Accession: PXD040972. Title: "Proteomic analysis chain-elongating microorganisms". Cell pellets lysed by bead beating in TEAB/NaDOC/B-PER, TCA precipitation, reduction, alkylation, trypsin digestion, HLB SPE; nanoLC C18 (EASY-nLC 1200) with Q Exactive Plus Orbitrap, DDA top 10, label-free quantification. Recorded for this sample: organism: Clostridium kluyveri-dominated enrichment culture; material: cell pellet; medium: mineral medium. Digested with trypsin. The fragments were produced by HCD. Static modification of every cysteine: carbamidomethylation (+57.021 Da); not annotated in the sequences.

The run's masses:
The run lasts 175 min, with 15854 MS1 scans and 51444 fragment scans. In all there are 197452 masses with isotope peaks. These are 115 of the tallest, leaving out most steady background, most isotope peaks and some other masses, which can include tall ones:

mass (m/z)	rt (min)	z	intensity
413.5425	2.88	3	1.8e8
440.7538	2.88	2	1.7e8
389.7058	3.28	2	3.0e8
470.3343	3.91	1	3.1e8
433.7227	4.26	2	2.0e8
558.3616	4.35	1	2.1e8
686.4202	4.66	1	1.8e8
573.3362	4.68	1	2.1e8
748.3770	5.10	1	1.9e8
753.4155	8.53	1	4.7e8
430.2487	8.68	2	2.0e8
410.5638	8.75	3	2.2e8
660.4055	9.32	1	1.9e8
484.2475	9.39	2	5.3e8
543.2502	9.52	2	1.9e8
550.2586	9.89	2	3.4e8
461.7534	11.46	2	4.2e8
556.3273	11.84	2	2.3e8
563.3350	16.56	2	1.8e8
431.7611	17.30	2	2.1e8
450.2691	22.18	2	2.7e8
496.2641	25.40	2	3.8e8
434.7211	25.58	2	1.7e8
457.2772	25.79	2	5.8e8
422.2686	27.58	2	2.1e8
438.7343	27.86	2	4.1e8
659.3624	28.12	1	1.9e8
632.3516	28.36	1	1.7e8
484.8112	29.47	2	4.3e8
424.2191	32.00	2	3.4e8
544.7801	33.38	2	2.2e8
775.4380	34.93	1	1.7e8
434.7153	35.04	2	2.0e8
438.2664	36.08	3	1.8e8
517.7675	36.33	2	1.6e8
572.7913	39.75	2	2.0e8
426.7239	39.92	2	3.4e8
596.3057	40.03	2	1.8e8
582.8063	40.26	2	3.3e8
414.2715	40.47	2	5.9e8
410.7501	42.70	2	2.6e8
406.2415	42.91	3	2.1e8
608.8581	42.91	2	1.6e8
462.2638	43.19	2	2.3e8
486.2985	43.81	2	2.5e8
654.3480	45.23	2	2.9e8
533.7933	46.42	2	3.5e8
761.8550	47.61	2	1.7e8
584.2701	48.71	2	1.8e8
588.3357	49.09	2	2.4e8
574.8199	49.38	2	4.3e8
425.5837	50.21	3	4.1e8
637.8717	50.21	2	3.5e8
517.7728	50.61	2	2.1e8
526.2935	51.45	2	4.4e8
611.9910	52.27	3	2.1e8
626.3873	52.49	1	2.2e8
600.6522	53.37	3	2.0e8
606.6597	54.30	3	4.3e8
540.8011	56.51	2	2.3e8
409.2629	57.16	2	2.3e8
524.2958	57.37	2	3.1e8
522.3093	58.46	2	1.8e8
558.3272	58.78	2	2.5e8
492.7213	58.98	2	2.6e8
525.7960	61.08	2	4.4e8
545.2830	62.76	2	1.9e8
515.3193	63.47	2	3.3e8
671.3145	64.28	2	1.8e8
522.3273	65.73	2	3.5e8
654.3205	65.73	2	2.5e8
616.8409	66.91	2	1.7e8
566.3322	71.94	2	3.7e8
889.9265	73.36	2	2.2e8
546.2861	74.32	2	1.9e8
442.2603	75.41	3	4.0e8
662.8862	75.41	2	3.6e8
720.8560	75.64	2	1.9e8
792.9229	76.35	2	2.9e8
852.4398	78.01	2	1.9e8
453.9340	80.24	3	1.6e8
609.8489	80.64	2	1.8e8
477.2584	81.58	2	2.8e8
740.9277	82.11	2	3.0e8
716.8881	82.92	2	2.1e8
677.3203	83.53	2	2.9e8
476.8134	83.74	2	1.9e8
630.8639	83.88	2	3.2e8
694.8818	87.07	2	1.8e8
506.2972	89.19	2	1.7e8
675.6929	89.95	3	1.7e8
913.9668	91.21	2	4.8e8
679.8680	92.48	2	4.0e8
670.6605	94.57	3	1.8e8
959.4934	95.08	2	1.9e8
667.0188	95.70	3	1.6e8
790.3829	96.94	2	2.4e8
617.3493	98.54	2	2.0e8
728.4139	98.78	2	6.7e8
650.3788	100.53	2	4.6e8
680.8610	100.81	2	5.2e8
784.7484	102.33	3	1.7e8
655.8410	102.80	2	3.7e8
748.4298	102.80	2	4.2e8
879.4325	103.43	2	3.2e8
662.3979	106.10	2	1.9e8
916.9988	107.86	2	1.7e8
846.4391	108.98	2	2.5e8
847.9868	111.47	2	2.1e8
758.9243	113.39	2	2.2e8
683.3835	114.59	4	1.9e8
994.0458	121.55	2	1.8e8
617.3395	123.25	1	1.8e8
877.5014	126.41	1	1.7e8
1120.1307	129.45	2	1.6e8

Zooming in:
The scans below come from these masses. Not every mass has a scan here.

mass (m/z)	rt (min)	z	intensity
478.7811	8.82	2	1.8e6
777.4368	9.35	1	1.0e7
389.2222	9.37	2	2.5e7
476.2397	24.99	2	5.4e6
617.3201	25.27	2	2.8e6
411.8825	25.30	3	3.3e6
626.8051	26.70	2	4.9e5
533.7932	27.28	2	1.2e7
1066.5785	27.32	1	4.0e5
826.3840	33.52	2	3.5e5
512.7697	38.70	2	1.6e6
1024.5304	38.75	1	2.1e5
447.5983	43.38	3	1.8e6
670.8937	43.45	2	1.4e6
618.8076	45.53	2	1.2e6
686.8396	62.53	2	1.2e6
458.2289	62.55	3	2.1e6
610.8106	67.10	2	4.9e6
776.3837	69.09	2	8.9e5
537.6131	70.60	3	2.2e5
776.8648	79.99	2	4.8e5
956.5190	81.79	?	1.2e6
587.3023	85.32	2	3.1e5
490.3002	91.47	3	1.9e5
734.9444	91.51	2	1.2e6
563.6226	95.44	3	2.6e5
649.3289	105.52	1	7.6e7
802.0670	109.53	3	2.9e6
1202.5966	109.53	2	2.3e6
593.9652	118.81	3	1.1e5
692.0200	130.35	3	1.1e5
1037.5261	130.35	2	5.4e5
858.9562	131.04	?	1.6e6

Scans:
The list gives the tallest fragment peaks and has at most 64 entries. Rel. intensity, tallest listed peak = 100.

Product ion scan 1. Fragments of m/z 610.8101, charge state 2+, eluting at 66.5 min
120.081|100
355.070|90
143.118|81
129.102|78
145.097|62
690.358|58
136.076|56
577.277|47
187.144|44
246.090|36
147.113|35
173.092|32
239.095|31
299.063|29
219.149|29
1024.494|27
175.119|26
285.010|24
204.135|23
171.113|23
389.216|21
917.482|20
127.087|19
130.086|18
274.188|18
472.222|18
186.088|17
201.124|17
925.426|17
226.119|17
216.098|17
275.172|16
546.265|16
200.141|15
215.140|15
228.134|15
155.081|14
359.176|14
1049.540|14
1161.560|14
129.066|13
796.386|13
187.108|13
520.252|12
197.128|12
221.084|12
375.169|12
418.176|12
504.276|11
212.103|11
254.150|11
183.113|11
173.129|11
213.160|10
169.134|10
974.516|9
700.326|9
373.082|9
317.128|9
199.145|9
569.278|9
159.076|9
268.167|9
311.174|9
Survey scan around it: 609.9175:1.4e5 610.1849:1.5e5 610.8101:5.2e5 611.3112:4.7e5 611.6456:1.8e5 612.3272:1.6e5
Peptide matches:
1. TAMNILGMNAGK (prob. 99%)
Peak assignments: 129.102 y(1)-H2O, 130.086 y(1)-NH3, 145.097 a(2), 147.113 y(1), 155.081 b(2)-H2O, 173.092 b(2), 187.108 y(2)-NH3, 204.135 y(2), 275.172 y(3), 317.128 internal-AMN, 359.176 internal-MNI, 389.216 y(4), 418.176 b(4), 520.252 y(5), 577.277 y(6), 690.358 y(7), 917.482 y(9)

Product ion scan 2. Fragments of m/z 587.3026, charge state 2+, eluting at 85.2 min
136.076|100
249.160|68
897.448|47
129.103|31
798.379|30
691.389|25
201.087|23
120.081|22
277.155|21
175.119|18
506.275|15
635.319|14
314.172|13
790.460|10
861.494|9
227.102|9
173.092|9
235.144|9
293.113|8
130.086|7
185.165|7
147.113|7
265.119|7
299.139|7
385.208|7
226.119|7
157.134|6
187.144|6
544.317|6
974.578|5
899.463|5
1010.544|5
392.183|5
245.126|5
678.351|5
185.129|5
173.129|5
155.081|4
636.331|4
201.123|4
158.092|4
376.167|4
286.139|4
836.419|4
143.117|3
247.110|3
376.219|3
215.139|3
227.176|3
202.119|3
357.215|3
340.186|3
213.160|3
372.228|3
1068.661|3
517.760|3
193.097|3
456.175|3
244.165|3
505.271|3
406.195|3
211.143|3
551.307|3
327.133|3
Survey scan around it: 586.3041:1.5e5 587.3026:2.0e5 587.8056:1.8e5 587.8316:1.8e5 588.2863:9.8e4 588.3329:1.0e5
Peptide matches:
1. YIVYELMSR (prob. 99%)
Peak assignments: 136.076 Imm-Y, 158.092 y(1)-NH3, 175.119 y(1), 185.165 internal-IV-CO, 213.160 internal-IV, 245.126 y(2)-NH3, 249.160 a(2), 265.119 internal-YE-CO, 277.155 b(2), 293.113 internal-YE, 376.167 y(3)-NH3, 376.219 b(3), 392.183 internal-VYE, 406.195 internal-YEL, 506.275 y(4), 635.319 y(5), 798.379 y(6), 897.448 y(7), 1010.544 y(8)

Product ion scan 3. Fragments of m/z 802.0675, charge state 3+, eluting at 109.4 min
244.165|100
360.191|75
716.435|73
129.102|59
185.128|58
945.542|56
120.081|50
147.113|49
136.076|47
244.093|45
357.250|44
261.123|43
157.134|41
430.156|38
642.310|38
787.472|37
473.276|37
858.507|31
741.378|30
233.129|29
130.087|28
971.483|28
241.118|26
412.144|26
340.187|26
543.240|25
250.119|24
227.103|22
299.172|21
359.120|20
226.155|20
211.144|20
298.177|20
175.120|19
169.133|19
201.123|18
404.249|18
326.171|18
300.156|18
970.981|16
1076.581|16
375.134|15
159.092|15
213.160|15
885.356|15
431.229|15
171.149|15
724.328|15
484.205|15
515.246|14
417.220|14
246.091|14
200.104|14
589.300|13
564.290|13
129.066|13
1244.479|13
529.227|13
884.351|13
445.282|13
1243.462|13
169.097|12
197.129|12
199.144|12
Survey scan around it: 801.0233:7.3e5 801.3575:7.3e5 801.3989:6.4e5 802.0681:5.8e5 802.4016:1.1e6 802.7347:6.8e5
Peptide matches:
1. AGDADIVVVGGMENMSAAPYVLPK (prob. 99%)
Peak assignments: 129.066 b(2), 129.102 y(1)-H2O, 130.087 y(1)-NH3, 136.076 Imm-Y, 147.113 y(1), 169.097 internal-AP, 171.149 internal-VV-CO, 199.144 internal-VV, 211.144 internal-LP, 213.160 internal-IV, 226.155 y(2)-H2O, 233.129 internal-PY-CO, 244.093 b(3), 244.165 y(2), 246.091 internal-NM, 261.123 internal-PY, 300.156 internal-ADI, 357.250 y(3), 359.120 internal-GDAD, 360.191 internal-PYV, 375.134 internal-MEN, 412.144 b(5)-H2O, 430.156 b(5), 431.229 internal-APYV, 473.276 y(9)(2+), 515.246 a(6), 543.240 b(6), 642.310 b(7), 716.435 y(6), 741.378 b(8), 787.472 y(7), 858.507 y(8), 945.542 y(9), 1076.581 y(10)

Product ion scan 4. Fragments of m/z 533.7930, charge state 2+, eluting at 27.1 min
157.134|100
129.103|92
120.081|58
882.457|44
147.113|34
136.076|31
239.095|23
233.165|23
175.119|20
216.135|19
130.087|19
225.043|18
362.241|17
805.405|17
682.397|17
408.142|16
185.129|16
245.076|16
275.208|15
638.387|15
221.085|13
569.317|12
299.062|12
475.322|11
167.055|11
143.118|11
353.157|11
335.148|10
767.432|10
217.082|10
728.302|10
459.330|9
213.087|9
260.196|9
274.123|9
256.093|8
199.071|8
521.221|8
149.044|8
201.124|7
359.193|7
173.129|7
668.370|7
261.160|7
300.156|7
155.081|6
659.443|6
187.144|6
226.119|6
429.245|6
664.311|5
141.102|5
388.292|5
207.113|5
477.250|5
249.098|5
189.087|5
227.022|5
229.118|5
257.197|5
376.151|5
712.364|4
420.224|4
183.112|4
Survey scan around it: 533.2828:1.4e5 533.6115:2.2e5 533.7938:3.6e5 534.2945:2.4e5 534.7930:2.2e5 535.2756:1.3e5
Peptide matches:
1. AIDEYLSKK (prob. 99%)
Peak assignments: 129.103 y(1)-H2O, 130.087 y(1)-NH3, 136.076 Imm-Y, 147.113 y(1), 157.134 a(2), 185.129 b(2), 257.197 y(2)-H2O, 275.208 y(2), 300.156 b(3), 362.241 y(3), 408.142 internal-DEY, 475.322 y(4), 521.221 internal-IDEY, 638.387 y(5), 767.432 y(6), 882.457 y(7)

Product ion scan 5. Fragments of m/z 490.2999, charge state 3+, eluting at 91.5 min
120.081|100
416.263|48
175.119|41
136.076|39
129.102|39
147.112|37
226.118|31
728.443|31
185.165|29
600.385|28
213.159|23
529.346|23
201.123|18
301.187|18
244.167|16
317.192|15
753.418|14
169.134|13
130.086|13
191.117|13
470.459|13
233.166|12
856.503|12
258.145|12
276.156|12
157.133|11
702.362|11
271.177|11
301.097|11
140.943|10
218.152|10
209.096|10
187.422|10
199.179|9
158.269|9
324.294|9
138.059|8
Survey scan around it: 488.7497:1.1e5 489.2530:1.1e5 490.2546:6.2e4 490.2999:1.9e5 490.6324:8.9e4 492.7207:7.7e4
Peptide matches:
1. VLLSSLQGAAIVAAR (prob. 99%)
Peak assignments: 175.119 y(1), 185.165 a(2), 213.159 b(2), 317.192 y(3), 416.263 y(4), 529.346 y(5), 600.385 y(6), 728.443 y(8), 856.503 y(9)

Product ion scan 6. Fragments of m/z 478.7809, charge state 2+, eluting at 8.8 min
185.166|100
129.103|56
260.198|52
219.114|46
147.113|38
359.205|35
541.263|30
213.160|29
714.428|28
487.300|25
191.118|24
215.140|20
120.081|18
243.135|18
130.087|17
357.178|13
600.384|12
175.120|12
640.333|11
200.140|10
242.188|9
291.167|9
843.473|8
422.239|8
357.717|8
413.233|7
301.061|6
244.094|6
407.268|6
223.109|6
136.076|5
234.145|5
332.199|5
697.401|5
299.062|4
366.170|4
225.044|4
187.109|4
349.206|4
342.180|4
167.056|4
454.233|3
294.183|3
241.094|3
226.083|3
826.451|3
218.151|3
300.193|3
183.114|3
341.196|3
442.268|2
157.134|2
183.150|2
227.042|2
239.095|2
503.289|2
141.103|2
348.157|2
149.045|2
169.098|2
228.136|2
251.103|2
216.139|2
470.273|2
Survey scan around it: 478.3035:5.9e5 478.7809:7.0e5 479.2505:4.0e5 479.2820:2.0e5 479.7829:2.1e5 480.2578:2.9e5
Peptide matches:
1. IENIKPSR (prob. 99%)
Peak assignments: 175.120 y(1), 215.140 a(2), 243.135 b(2), 291.167 b(5)-NH3(2+), 341.196 y(3)-H2O, 342.180 y(3)-NH3, 349.206 y(6)-NH3(2+), 357.178 b(3), 357.717 y(6)(2+), 359.205 y(3), 413.233 y(7)-H2O(2+), 422.239 y(7)(2+), 487.300 y(4), 600.384 y(5), 697.401 y(6)-NH3, 714.428 y(6), 826.451 y(7)-NH3, 843.473 y(7)

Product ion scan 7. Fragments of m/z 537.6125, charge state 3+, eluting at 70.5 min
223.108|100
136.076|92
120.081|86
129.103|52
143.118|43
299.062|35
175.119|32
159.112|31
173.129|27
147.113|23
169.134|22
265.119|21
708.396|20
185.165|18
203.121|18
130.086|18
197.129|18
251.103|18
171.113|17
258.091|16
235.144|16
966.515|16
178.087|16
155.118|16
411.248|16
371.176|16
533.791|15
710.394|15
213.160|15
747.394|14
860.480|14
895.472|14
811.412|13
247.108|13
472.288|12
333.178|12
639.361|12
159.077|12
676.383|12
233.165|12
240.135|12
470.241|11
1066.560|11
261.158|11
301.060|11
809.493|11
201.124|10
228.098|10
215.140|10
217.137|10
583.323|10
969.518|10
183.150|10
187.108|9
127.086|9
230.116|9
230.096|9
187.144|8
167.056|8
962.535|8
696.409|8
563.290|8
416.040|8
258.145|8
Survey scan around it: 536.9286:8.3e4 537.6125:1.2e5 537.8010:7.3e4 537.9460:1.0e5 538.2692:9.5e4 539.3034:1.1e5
Peptide matches:
1. SYKYPCLILHGEK with an M+3 precursor (prob. 90%)
Peak assignments: 129.103 y(1)-H2O, 130.086 y(1)-NH3, 136.076 Imm-Y, 147.113 y(1), 223.108 a(2), 251.103 b(2), 258.145 y(2)-H2O, 333.178 y(3), 371.176 internal-PCL, 470.241 y(4), 533.791 y(9)(2+), 583.323 y(5), 696.409 y(6), 809.493 y(7), 969.518 y(8), 1066.560 y(9)

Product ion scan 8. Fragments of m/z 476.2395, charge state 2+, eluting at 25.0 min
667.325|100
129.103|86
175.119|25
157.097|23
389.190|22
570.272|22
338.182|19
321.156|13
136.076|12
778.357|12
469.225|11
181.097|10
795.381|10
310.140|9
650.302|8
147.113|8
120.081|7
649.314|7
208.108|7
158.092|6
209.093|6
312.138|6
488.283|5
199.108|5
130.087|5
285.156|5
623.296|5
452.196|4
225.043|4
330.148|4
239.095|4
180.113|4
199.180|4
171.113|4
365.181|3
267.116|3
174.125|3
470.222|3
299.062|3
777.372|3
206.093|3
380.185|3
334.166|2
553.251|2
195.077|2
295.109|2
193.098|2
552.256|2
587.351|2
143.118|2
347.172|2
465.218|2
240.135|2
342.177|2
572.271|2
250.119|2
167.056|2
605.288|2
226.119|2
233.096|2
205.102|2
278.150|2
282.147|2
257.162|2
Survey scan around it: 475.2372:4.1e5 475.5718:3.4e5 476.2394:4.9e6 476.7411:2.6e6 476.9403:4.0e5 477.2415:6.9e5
Peptide matches:
1. GVQPTMYR (prob. 99%)
Peak assignments: 129.103 a(2), 136.076 Imm-Y, 157.097 b(2), 158.092 y(1)-NH3, 171.113 internal-PT-CO, 175.119 y(1), 181.097 internal-PT-H2O, 199.108 internal-PT, 205.102 internal-TM-CO, 226.119 internal-QP, 233.096 internal-TM, 257.162 a(3), 267.116 internal-MY-CO, 285.156 b(3), 295.109 internal-MY, 312.138 internal-PTM-H2O, 321.156 y(2)-NH3, 330.148 internal-PTM, 334.166 y(5)(2+), 338.182 y(2), 365.181 b(4)-NH3, 389.190 y(6)-H2O(2+), 452.196 y(3)-NH3, 469.225 y(3), 552.256 y(4)-H2O, 570.272 y(4), 649.314 y(5)-H2O, 650.302 y(5)-NH3, 667.325 y(5), 778.357 y(6)-NH3, 795.381 y(6)

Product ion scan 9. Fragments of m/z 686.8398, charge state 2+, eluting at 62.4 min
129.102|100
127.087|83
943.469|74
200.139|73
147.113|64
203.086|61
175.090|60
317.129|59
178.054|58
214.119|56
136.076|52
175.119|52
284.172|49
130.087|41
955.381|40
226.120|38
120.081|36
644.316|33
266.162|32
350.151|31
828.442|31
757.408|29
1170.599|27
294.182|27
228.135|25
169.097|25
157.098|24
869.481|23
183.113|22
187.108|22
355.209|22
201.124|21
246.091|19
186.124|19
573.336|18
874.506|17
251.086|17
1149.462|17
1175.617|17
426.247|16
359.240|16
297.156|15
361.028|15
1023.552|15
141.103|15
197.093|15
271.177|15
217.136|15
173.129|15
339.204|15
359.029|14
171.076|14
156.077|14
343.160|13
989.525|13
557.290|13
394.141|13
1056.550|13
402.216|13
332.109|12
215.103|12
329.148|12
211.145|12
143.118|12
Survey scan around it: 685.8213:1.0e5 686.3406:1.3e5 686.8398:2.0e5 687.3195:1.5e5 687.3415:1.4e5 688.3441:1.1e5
Peptide matches:
1. AMNIDALSMAAHK (prob. 99%)
Peak assignments: 129.102 y(1)-H2O, 130.087 y(1)-NH3, 147.113 y(1), 175.090 a(2), 203.086 b(2), 266.162 y(2)-H2O, 284.172 y(2), 317.129 b(3), 343.160 internal-NID, 355.209 y(3), 426.247 y(4), 557.290 y(5), 644.316 y(6), 757.408 y(7), 828.442 y(8), 943.469 y(9), 1056.550 y(10), 1170.599 y(11)

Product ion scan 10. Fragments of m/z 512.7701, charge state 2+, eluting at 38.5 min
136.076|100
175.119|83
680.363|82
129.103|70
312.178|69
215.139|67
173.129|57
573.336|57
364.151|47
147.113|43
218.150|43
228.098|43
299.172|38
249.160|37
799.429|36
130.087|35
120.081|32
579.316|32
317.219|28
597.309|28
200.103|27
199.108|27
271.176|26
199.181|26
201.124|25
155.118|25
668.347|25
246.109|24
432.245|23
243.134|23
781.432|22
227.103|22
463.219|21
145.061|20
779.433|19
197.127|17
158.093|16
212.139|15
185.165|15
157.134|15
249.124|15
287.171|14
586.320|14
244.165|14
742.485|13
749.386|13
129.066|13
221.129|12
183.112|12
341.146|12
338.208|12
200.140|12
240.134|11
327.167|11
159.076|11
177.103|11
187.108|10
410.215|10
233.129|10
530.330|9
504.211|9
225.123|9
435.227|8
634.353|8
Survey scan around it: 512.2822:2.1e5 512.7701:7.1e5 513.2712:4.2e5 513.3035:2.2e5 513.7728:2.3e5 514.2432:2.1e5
Peptide matches:
1. SGTVTFDVAK (prob. 99%)
Peak assignments: 120.081 Imm-F, 129.103 y(1)-H2O, 130.087 y(1)-NH3, 145.061 b(2), 147.113 y(1), 200.140 y(2)-H2O, 201.124 y(2)-NH3, 218.150 y(2), 228.098 b(3)-H2O, 246.109 b(3), 317.219 y(3), 327.167 b(4)-H2O, 364.151 internal-TFD, 432.245 y(4), 463.219 internal-VTFD, 579.316 y(5), 680.363 y(6), 779.433 y(7)

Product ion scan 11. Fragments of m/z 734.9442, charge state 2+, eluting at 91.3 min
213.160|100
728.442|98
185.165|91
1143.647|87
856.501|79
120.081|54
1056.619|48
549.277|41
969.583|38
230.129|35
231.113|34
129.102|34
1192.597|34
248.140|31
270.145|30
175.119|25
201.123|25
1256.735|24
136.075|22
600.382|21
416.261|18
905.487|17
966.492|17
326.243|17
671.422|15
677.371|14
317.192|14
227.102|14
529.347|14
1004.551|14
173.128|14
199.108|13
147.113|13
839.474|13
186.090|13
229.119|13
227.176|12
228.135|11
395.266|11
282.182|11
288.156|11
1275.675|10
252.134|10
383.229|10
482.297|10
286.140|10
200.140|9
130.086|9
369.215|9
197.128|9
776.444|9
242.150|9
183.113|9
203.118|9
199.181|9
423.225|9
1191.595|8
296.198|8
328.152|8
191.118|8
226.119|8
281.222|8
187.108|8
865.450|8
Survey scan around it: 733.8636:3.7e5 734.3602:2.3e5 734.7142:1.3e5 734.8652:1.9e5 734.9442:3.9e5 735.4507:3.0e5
The same neutral mass as scan 5, in a different charge state and at about the same time. Shared peaks include that scan's b(2), y(1), y(3), y(4), y(5), y(6), y(8) and y(9).
Peptide matches:
1. VLLSSLQGAAIVAAR (prob. 99%)
Peak assignments: 173.128 internal-LS-CO, 175.119 y(1), 183.113 internal-LS-H2O, 185.165 a(2), 199.181 internal-LL-CO, 201.123 internal-LS, 213.160 b(2), 227.176 internal-LL, 242.150 internal-LQ, 270.145 internal-LSS-H2O, 288.156 internal-LSS, 317.192 y(3), 326.243 b(3), 395.266 b(4)-H2O, 416.261 y(4), 482.297 b(5)-H2O, 529.347 y(5), 600.382 y(6), 671.422 y(7), 728.442 y(8), 839.474 y(9)-NH3, 856.501 y(9), 969.583 y(10), 1056.619 y(11), 1143.647 y(12), 1256.735 y(13)

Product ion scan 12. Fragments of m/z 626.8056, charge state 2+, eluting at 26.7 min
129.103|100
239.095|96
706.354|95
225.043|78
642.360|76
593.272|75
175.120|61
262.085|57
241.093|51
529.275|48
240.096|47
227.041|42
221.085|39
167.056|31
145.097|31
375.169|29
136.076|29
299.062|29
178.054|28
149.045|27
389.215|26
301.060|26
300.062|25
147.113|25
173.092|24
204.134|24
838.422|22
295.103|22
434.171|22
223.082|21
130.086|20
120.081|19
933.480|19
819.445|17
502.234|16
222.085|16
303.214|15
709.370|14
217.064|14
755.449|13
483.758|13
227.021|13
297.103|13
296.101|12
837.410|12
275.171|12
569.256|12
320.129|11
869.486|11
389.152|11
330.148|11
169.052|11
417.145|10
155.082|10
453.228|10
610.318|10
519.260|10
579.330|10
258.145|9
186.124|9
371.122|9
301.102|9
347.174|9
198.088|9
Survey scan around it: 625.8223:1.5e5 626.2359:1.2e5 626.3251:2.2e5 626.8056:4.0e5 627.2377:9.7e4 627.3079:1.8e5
Relative to scan 1, this peptide measures about 31.99 Da heavier. The peaks in common include scan 1's b(2), y(1), y(2), y(3) and y(4).
Peptide matches:
1. TAM(+15.99)NILGM(+15.99)NAGK (prob. 99%)
Peak assignments: 129.103 y(1)-H2O, 130.086 y(1)-NH3, 145.097 a(2), 147.113 y(1), 155.082 b(2)-H2O, 173.092 b(2), 186.124 y(2)-H2O, 204.134 y(2), 258.145 y(3)-NH3, 275.171 y(3), 320.129 b(3), 375.169 internal-M(+15.99)NI, 389.215 y(4), 417.145 b(4)-NH3, 434.171 b(4), 529.275 y(6)-CH4SO, 593.272 y(6), 642.360 y(7)-CH4SO, 706.354 y(7), 819.445 y(8), 869.486 y(9)-CH4SO, 933.480 y(9)

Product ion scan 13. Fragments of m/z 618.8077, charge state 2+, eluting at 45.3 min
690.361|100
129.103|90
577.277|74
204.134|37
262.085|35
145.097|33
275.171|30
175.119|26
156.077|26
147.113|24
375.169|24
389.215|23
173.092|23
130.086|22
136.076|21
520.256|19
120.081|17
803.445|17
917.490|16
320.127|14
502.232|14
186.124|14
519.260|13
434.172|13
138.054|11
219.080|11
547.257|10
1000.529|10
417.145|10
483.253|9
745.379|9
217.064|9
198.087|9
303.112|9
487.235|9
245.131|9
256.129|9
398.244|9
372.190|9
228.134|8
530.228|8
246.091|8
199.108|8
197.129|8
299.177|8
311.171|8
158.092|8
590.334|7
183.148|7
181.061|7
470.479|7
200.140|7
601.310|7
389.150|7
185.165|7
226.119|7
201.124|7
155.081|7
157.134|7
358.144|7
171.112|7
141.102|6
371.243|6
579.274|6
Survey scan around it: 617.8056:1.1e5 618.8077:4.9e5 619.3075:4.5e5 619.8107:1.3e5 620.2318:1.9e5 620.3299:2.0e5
Relative to scan 12, this peptide measures about 16.00 Da lighter. Shared peaks include that scan's b(2), b(3), b(4), y(1), y(2), y(3) and y(4). Moved by the same mass: scan 12's y(6) to 577.277, y(7) to 690.361, y(8) to 803.445, y(9) to 917.490.
Peptide matches:
1. TAM(+15.99)NILGMNAGK (prob. 99%)
Peak assignments: 129.103 y(1)-H2O, 130.086 y(1)-NH3, 145.097 a(2), 147.113 y(1), 155.081 b(2)-H2O, 171.112 internal-LG, 173.092 b(2), 186.124 y(2)-H2O, 200.140 internal-NI-CO, 204.134 y(2), 219.080 internal-AM(+15.99), 228.134 internal-NI, 246.091 internal-MN, 256.129 b(3)-CH4SO, 262.085 internal-M(+15.99)N, 275.171 y(3), 303.112 internal-GMN, 320.127 b(3), 372.190 y(4)-NH3, 375.169 internal-M(+15.99)NI, 389.215 y(4), 417.145 b(4)-NH3, 434.172 b(4), 483.253 b(5)-CH4SO, 519.260 a(5), 520.256 y(5), 530.228 b(5)-NH3, 547.257 b(5), 577.277 y(6), 690.361 y(7), 803.445 y(8), 917.490 y(9), 1000.529 y(10)-CH4SO

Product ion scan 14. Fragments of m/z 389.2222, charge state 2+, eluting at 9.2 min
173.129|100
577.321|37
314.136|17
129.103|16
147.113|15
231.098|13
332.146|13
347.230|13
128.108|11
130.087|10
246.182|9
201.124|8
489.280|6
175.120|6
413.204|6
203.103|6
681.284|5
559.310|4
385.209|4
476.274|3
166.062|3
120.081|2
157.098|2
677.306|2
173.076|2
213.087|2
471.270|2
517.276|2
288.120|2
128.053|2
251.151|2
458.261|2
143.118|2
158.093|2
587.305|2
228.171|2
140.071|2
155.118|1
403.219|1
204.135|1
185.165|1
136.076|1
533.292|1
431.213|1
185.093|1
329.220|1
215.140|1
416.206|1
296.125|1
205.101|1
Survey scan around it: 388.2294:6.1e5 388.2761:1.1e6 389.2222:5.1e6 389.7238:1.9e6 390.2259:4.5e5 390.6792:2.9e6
Peptide matches:
1. SITETVK (prob. 99%)
Peak assignments: 129.103 y(1)-H2O, 130.087 y(1)-NH3, 147.113 y(1), 173.129 a(2), 201.124 b(2), 203.103 internal-TE-CO, 213.087 internal-TE-H2O, 215.140 internal-IT, 228.171 y(2)-H2O, 231.098 internal-TE, 246.182 y(2), 314.136 internal-TET-H2O, 329.220 y(3)-H2O, 332.146 internal-TET, 347.230 y(3), 403.219 a(4), 413.204 b(4)-H2O, 431.213 b(4), 458.261 y(4)-H2O, 476.274 y(4), 559.310 y(5)-H2O, 577.321 y(5)

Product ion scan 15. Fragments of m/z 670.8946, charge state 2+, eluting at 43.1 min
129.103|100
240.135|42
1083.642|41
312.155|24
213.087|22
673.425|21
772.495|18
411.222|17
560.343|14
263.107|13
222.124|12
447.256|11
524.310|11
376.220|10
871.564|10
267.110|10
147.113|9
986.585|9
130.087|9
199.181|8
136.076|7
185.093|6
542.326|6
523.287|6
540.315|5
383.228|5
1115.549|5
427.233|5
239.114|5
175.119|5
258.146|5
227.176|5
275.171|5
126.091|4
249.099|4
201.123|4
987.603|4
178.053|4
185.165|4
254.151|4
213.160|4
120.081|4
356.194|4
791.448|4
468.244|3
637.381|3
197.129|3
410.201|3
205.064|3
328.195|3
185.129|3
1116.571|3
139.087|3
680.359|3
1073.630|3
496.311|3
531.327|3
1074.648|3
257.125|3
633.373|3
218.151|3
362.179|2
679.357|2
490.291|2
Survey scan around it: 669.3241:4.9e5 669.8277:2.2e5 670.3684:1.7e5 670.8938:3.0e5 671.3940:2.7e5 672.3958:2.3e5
Peptide matches:
1. EKPDVVIIATGAK (prob. 99%)
Peak assignments: 129.103 y(1)-H2O, 130.087 y(1)-NH3, 147.113 y(1), 201.123 y(2)-NH3, 218.151 y(2), 240.135 b(2)-H2O, 258.146 b(2), 275.171 y(3), 312.155 internal-PDV, 376.220 y(4), 411.222 internal-PDVV, 447.256 y(5), 524.310 internal-PDVVI, 542.326 y(11)(2+), 560.343 y(6), 673.425 y(7), 772.495 y(8), 871.564 y(9), 986.585 y(10), 1083.642 y(11)

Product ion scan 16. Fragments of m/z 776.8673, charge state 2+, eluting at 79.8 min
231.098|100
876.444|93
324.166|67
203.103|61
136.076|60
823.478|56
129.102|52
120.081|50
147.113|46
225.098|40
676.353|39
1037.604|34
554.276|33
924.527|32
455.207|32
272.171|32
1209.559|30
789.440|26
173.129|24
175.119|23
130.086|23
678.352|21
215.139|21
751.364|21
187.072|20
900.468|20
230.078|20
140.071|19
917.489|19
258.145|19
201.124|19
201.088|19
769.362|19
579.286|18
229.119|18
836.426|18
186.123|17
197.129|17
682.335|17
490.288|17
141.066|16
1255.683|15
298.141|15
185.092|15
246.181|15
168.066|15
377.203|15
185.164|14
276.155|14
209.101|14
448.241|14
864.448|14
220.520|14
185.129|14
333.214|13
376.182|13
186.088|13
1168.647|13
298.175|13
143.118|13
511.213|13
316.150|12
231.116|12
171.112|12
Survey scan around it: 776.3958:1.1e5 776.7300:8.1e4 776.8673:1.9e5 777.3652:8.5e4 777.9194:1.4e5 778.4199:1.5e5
Peptide matches:
1. TEIDSMPTVMDSVK (prob. 99%)
Peak assignments: 129.102 y(1)-H2O, 130.086 y(1)-NH3, 147.113 y(1), 203.103 a(2), 231.098 b(2), 246.181 y(2), 298.141 internal-IDS-H2O, 298.175 internal-PTV, 316.150 internal-IDS, 333.214 y(3), 448.241 y(4), 579.286 y(5), 678.352 y(6), 876.444 y(8), 1209.559 y(11)

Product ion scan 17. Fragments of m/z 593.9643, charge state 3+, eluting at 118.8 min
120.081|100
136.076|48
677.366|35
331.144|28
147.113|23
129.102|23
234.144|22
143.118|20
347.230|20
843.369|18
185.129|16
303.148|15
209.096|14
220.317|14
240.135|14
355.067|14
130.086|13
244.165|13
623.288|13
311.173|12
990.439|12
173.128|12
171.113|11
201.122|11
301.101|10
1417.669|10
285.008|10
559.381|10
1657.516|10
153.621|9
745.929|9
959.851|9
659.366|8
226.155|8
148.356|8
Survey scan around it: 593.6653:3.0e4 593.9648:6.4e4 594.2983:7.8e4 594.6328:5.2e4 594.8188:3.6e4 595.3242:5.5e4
Peptide matches:
1. KMESFYGFLCGILSK (prob. 99%)
Peak assignments: 120.081 Imm-F, 129.102 y(1)-H2O, 130.086 y(1)-NH3, 136.076 Imm-Y, 143.118 internal-GI-CO, 147.113 y(1), 171.113 internal-GI, 173.128 internal-LS-CO, 201.122 internal-LS, 234.144 y(2), 331.144 internal-LCG, 347.230 y(3), 623.288 b(5), 677.366 y(6), 843.369 b(7), 990.439 b(8)

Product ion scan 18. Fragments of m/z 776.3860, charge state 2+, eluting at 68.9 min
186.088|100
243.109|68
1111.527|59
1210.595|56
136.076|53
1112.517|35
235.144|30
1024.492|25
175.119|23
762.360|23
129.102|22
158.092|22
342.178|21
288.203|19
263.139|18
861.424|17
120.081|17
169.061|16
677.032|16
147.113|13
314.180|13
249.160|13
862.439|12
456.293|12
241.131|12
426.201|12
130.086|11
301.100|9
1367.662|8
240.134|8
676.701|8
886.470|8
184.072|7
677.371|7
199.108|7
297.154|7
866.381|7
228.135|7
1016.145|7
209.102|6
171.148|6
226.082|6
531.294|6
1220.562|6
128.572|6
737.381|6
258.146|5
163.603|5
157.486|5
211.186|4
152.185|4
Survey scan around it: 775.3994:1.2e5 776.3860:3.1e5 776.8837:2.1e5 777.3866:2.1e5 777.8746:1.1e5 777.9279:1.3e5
Peptide matches:
1. NAGVVSYVCANEIR (prob. 99%)
Peak assignments: 136.076 Imm-Y, 158.092 a(2), 169.061 b(2)-NH3, 175.119 y(1), 186.088 b(2), 226.082 b(3)-NH3, 228.135 internal-AGV, 235.144 internal-YV-CO, 243.109 b(3), 263.139 internal-YV, 288.203 y(2), 314.180 a(4), 342.178 b(4), 531.294 y(4), 762.360 y(6), 861.424 y(7), 1024.492 y(8), 1111.527 y(9), 1210.595 y(10)

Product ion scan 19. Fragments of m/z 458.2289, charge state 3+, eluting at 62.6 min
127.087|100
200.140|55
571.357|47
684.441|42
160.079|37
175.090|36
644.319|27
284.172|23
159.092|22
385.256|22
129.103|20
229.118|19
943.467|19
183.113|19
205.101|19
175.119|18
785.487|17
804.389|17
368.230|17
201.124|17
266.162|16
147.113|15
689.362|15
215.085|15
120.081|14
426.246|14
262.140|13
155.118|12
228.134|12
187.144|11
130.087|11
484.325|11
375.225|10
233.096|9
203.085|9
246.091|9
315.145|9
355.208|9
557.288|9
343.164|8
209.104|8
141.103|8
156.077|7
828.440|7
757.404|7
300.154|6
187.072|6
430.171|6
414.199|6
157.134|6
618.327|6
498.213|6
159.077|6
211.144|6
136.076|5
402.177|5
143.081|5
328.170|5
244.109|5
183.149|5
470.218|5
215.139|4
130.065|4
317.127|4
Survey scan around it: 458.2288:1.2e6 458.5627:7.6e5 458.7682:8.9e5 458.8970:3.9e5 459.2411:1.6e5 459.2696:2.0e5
Same neutral mass as scan 9, at another charge and at about the same time. Shared peaks include that scan's y(2), y(3), y(4), y(5), y(6), y(7), y(8) and y(9).
Peptide matches:
1. AMNIDALSMAAHK (prob. 99%)
Peak assignments: 129.103 y(1)-H2O, 130.087 y(1)-NH3, 147.113 y(1), 175.090 a(2), 203.085 b(2), 266.162 y(2)-H2O, 284.172 y(2), 317.127 b(3), 355.208 y(3), 426.246 y(4), 557.288 y(5), 644.319 y(6), 757.404 y(7), 828.440 y(8), 943.467 y(9)

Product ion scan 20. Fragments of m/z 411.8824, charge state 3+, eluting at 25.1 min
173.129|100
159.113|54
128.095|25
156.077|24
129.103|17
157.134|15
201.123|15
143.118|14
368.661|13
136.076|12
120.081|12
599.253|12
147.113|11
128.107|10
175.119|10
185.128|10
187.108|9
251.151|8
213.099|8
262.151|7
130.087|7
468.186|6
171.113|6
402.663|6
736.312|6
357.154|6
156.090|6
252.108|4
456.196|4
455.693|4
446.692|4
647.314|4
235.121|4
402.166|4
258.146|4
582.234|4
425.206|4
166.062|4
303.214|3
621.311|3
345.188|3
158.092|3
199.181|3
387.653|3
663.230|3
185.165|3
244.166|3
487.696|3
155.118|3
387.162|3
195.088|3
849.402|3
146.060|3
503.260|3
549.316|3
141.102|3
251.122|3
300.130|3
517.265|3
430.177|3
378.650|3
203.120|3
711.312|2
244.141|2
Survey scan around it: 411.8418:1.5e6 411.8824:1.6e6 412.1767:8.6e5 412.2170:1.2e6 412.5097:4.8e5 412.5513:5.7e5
Peptide matches:
1. SLALLHNQGSGH (prob. 99%)
Peak assignments: 156.077 y(1), 173.129 a(2), 195.088 y(2)-H2O, 201.123 b(2), 213.099 y(2), 244.166 a(3), 300.130 y(3), 357.154 y(4), 368.661 y(7)(2+), 387.162 internal-NQGS, 425.206 y(8)(2+), 468.186 y(5)-NH3, 517.265 y(10)(2+), 582.234 y(6)-NH3, 599.253 y(6), 736.312 y(7), 849.402 y(8)

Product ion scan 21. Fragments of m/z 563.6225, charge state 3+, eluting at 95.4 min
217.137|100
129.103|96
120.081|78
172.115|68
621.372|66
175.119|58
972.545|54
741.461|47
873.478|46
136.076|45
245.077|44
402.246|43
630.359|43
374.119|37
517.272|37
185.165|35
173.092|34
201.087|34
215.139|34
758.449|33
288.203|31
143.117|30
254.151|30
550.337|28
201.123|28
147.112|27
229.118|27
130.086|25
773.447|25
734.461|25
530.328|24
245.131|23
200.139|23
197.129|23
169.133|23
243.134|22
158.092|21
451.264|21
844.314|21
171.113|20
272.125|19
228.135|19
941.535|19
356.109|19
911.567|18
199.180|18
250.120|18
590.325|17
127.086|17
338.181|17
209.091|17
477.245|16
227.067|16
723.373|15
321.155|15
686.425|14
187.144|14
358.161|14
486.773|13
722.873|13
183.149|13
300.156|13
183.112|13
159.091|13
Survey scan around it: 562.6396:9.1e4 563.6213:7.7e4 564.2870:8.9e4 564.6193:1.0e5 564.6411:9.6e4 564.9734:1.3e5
Peptide matches:
1. MLEDEVVDKIDNLR (prob. 99%)
Peak assignments: 158.092 y(1)-NH3, 175.119 y(1), 217.137 a(2), 245.131 b(2), 288.203 y(2), 356.109 internal-EDE-H2O, 358.161 internal-LED, 374.119 internal-EDE, 402.246 y(3), 486.773 y(8)(2+), 517.272 y(4), 630.359 y(5), 722.873 y(12)(2+), 723.373 y(12)(2+) isotope, 758.449 y(6), 873.478 y(7), 972.545 y(8)

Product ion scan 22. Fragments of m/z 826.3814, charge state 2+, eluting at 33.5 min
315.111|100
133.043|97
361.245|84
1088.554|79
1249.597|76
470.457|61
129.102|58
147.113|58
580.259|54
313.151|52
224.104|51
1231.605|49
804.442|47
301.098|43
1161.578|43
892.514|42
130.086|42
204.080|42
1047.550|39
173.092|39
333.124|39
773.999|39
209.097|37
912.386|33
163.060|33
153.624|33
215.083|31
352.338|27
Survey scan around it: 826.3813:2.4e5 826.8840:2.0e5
Peptide matches:
1. ATCASNNESNEITLK (prob. 95%)
Peak assignments: 129.102 y(1)-H2O, 130.086 y(1)-NH3, 133.043 Imm-C(cam), 147.113 y(1), 173.092 b(2), 315.111 b(3)-H2O, 333.124 b(3), 361.245 y(3), 804.442 y(7), 1161.578 y(10)

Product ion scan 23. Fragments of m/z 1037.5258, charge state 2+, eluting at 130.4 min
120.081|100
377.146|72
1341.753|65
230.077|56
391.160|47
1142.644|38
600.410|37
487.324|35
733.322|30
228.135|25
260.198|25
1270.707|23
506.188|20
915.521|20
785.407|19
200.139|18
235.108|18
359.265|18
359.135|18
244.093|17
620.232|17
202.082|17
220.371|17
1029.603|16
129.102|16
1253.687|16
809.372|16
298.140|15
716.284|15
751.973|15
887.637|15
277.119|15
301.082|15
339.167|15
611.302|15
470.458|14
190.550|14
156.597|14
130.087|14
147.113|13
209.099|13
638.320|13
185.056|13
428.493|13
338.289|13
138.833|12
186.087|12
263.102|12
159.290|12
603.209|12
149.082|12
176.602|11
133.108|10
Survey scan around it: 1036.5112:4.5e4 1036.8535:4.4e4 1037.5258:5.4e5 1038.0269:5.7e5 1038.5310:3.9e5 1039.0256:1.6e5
Peptide matches:
1. NDFENIAQNLDEALQVLK (prob. 99%)
Peak assignments: 120.081 Imm-F, 129.102 y(1)-H2O, 130.087 y(1)-NH3, 147.113 y(1), 200.139 internal-NI-CO, 202.082 a(2), 228.135 internal-NI, 230.077 b(2), 235.108 internal-DF-CO, 244.093 internal-EN, 260.198 y(2), 263.102 internal-DF, 277.119 internal-FE, 359.135 b(3)-H2O, 359.265 y(3), 377.146 b(3), 391.160 internal-FEN, 487.324 y(4), 506.188 b(4), 600.410 y(5), 603.209 b(5)-NH3, 620.232 b(5), 716.284 b(6)-NH3, 733.322 b(6), 915.521 y(8), 1142.644 y(10), 1253.687 y(11)-NH3, 1270.707 y(11), 1341.753 y(12)

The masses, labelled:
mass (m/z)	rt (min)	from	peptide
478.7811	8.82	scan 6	IENIKPSR
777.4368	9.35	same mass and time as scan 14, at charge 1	SITETVK
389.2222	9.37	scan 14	SITETVK
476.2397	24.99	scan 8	GVQPTMYR
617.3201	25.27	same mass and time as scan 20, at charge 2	SLALLHNQGSGH
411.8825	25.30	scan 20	SLALLHNQGSGH
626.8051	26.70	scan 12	TAM(+15.99)NILGM(+15.99)NAGK
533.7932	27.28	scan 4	AIDEYLSKK
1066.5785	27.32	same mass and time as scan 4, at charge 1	AIDEYLSKK
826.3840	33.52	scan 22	ATCASNNESNEITLK
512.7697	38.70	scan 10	SGTVTFDVAK
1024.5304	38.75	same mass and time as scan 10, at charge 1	SGTVTFDVAK
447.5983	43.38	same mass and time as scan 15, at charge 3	EKPDVVIIATGAK
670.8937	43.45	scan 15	EKPDVVIIATGAK
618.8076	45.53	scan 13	TAM(+15.99)NILGMNAGK
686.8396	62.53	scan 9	AMNIDALSMAAHK
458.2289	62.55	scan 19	AMNIDALSMAAHK
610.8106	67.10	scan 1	TAMNILGMNAGK
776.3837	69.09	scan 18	NAGVVSYVCANEIR
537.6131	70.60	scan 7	SYKYPCLILHGEK with an M+3 precursor
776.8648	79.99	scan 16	TEIDSMPTVMDSVK
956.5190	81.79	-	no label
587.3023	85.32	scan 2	YIVYELMSR
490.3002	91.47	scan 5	VLLSSLQGAAIVAAR
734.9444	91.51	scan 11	VLLSSLQGAAIVAAR
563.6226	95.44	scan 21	MLEDEVVDKIDNLR
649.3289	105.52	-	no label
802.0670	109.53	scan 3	AGDADIVVVGGMENMSAAPYVLPK
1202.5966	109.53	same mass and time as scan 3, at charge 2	AGDADIVVVGGMENMSAAPYVLPK
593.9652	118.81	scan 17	KMESFYGFLCGILSK
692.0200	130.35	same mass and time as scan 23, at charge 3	NDFENIAQNLDEALQVLK
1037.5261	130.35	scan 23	NDFENIAQNLDEALQVLK
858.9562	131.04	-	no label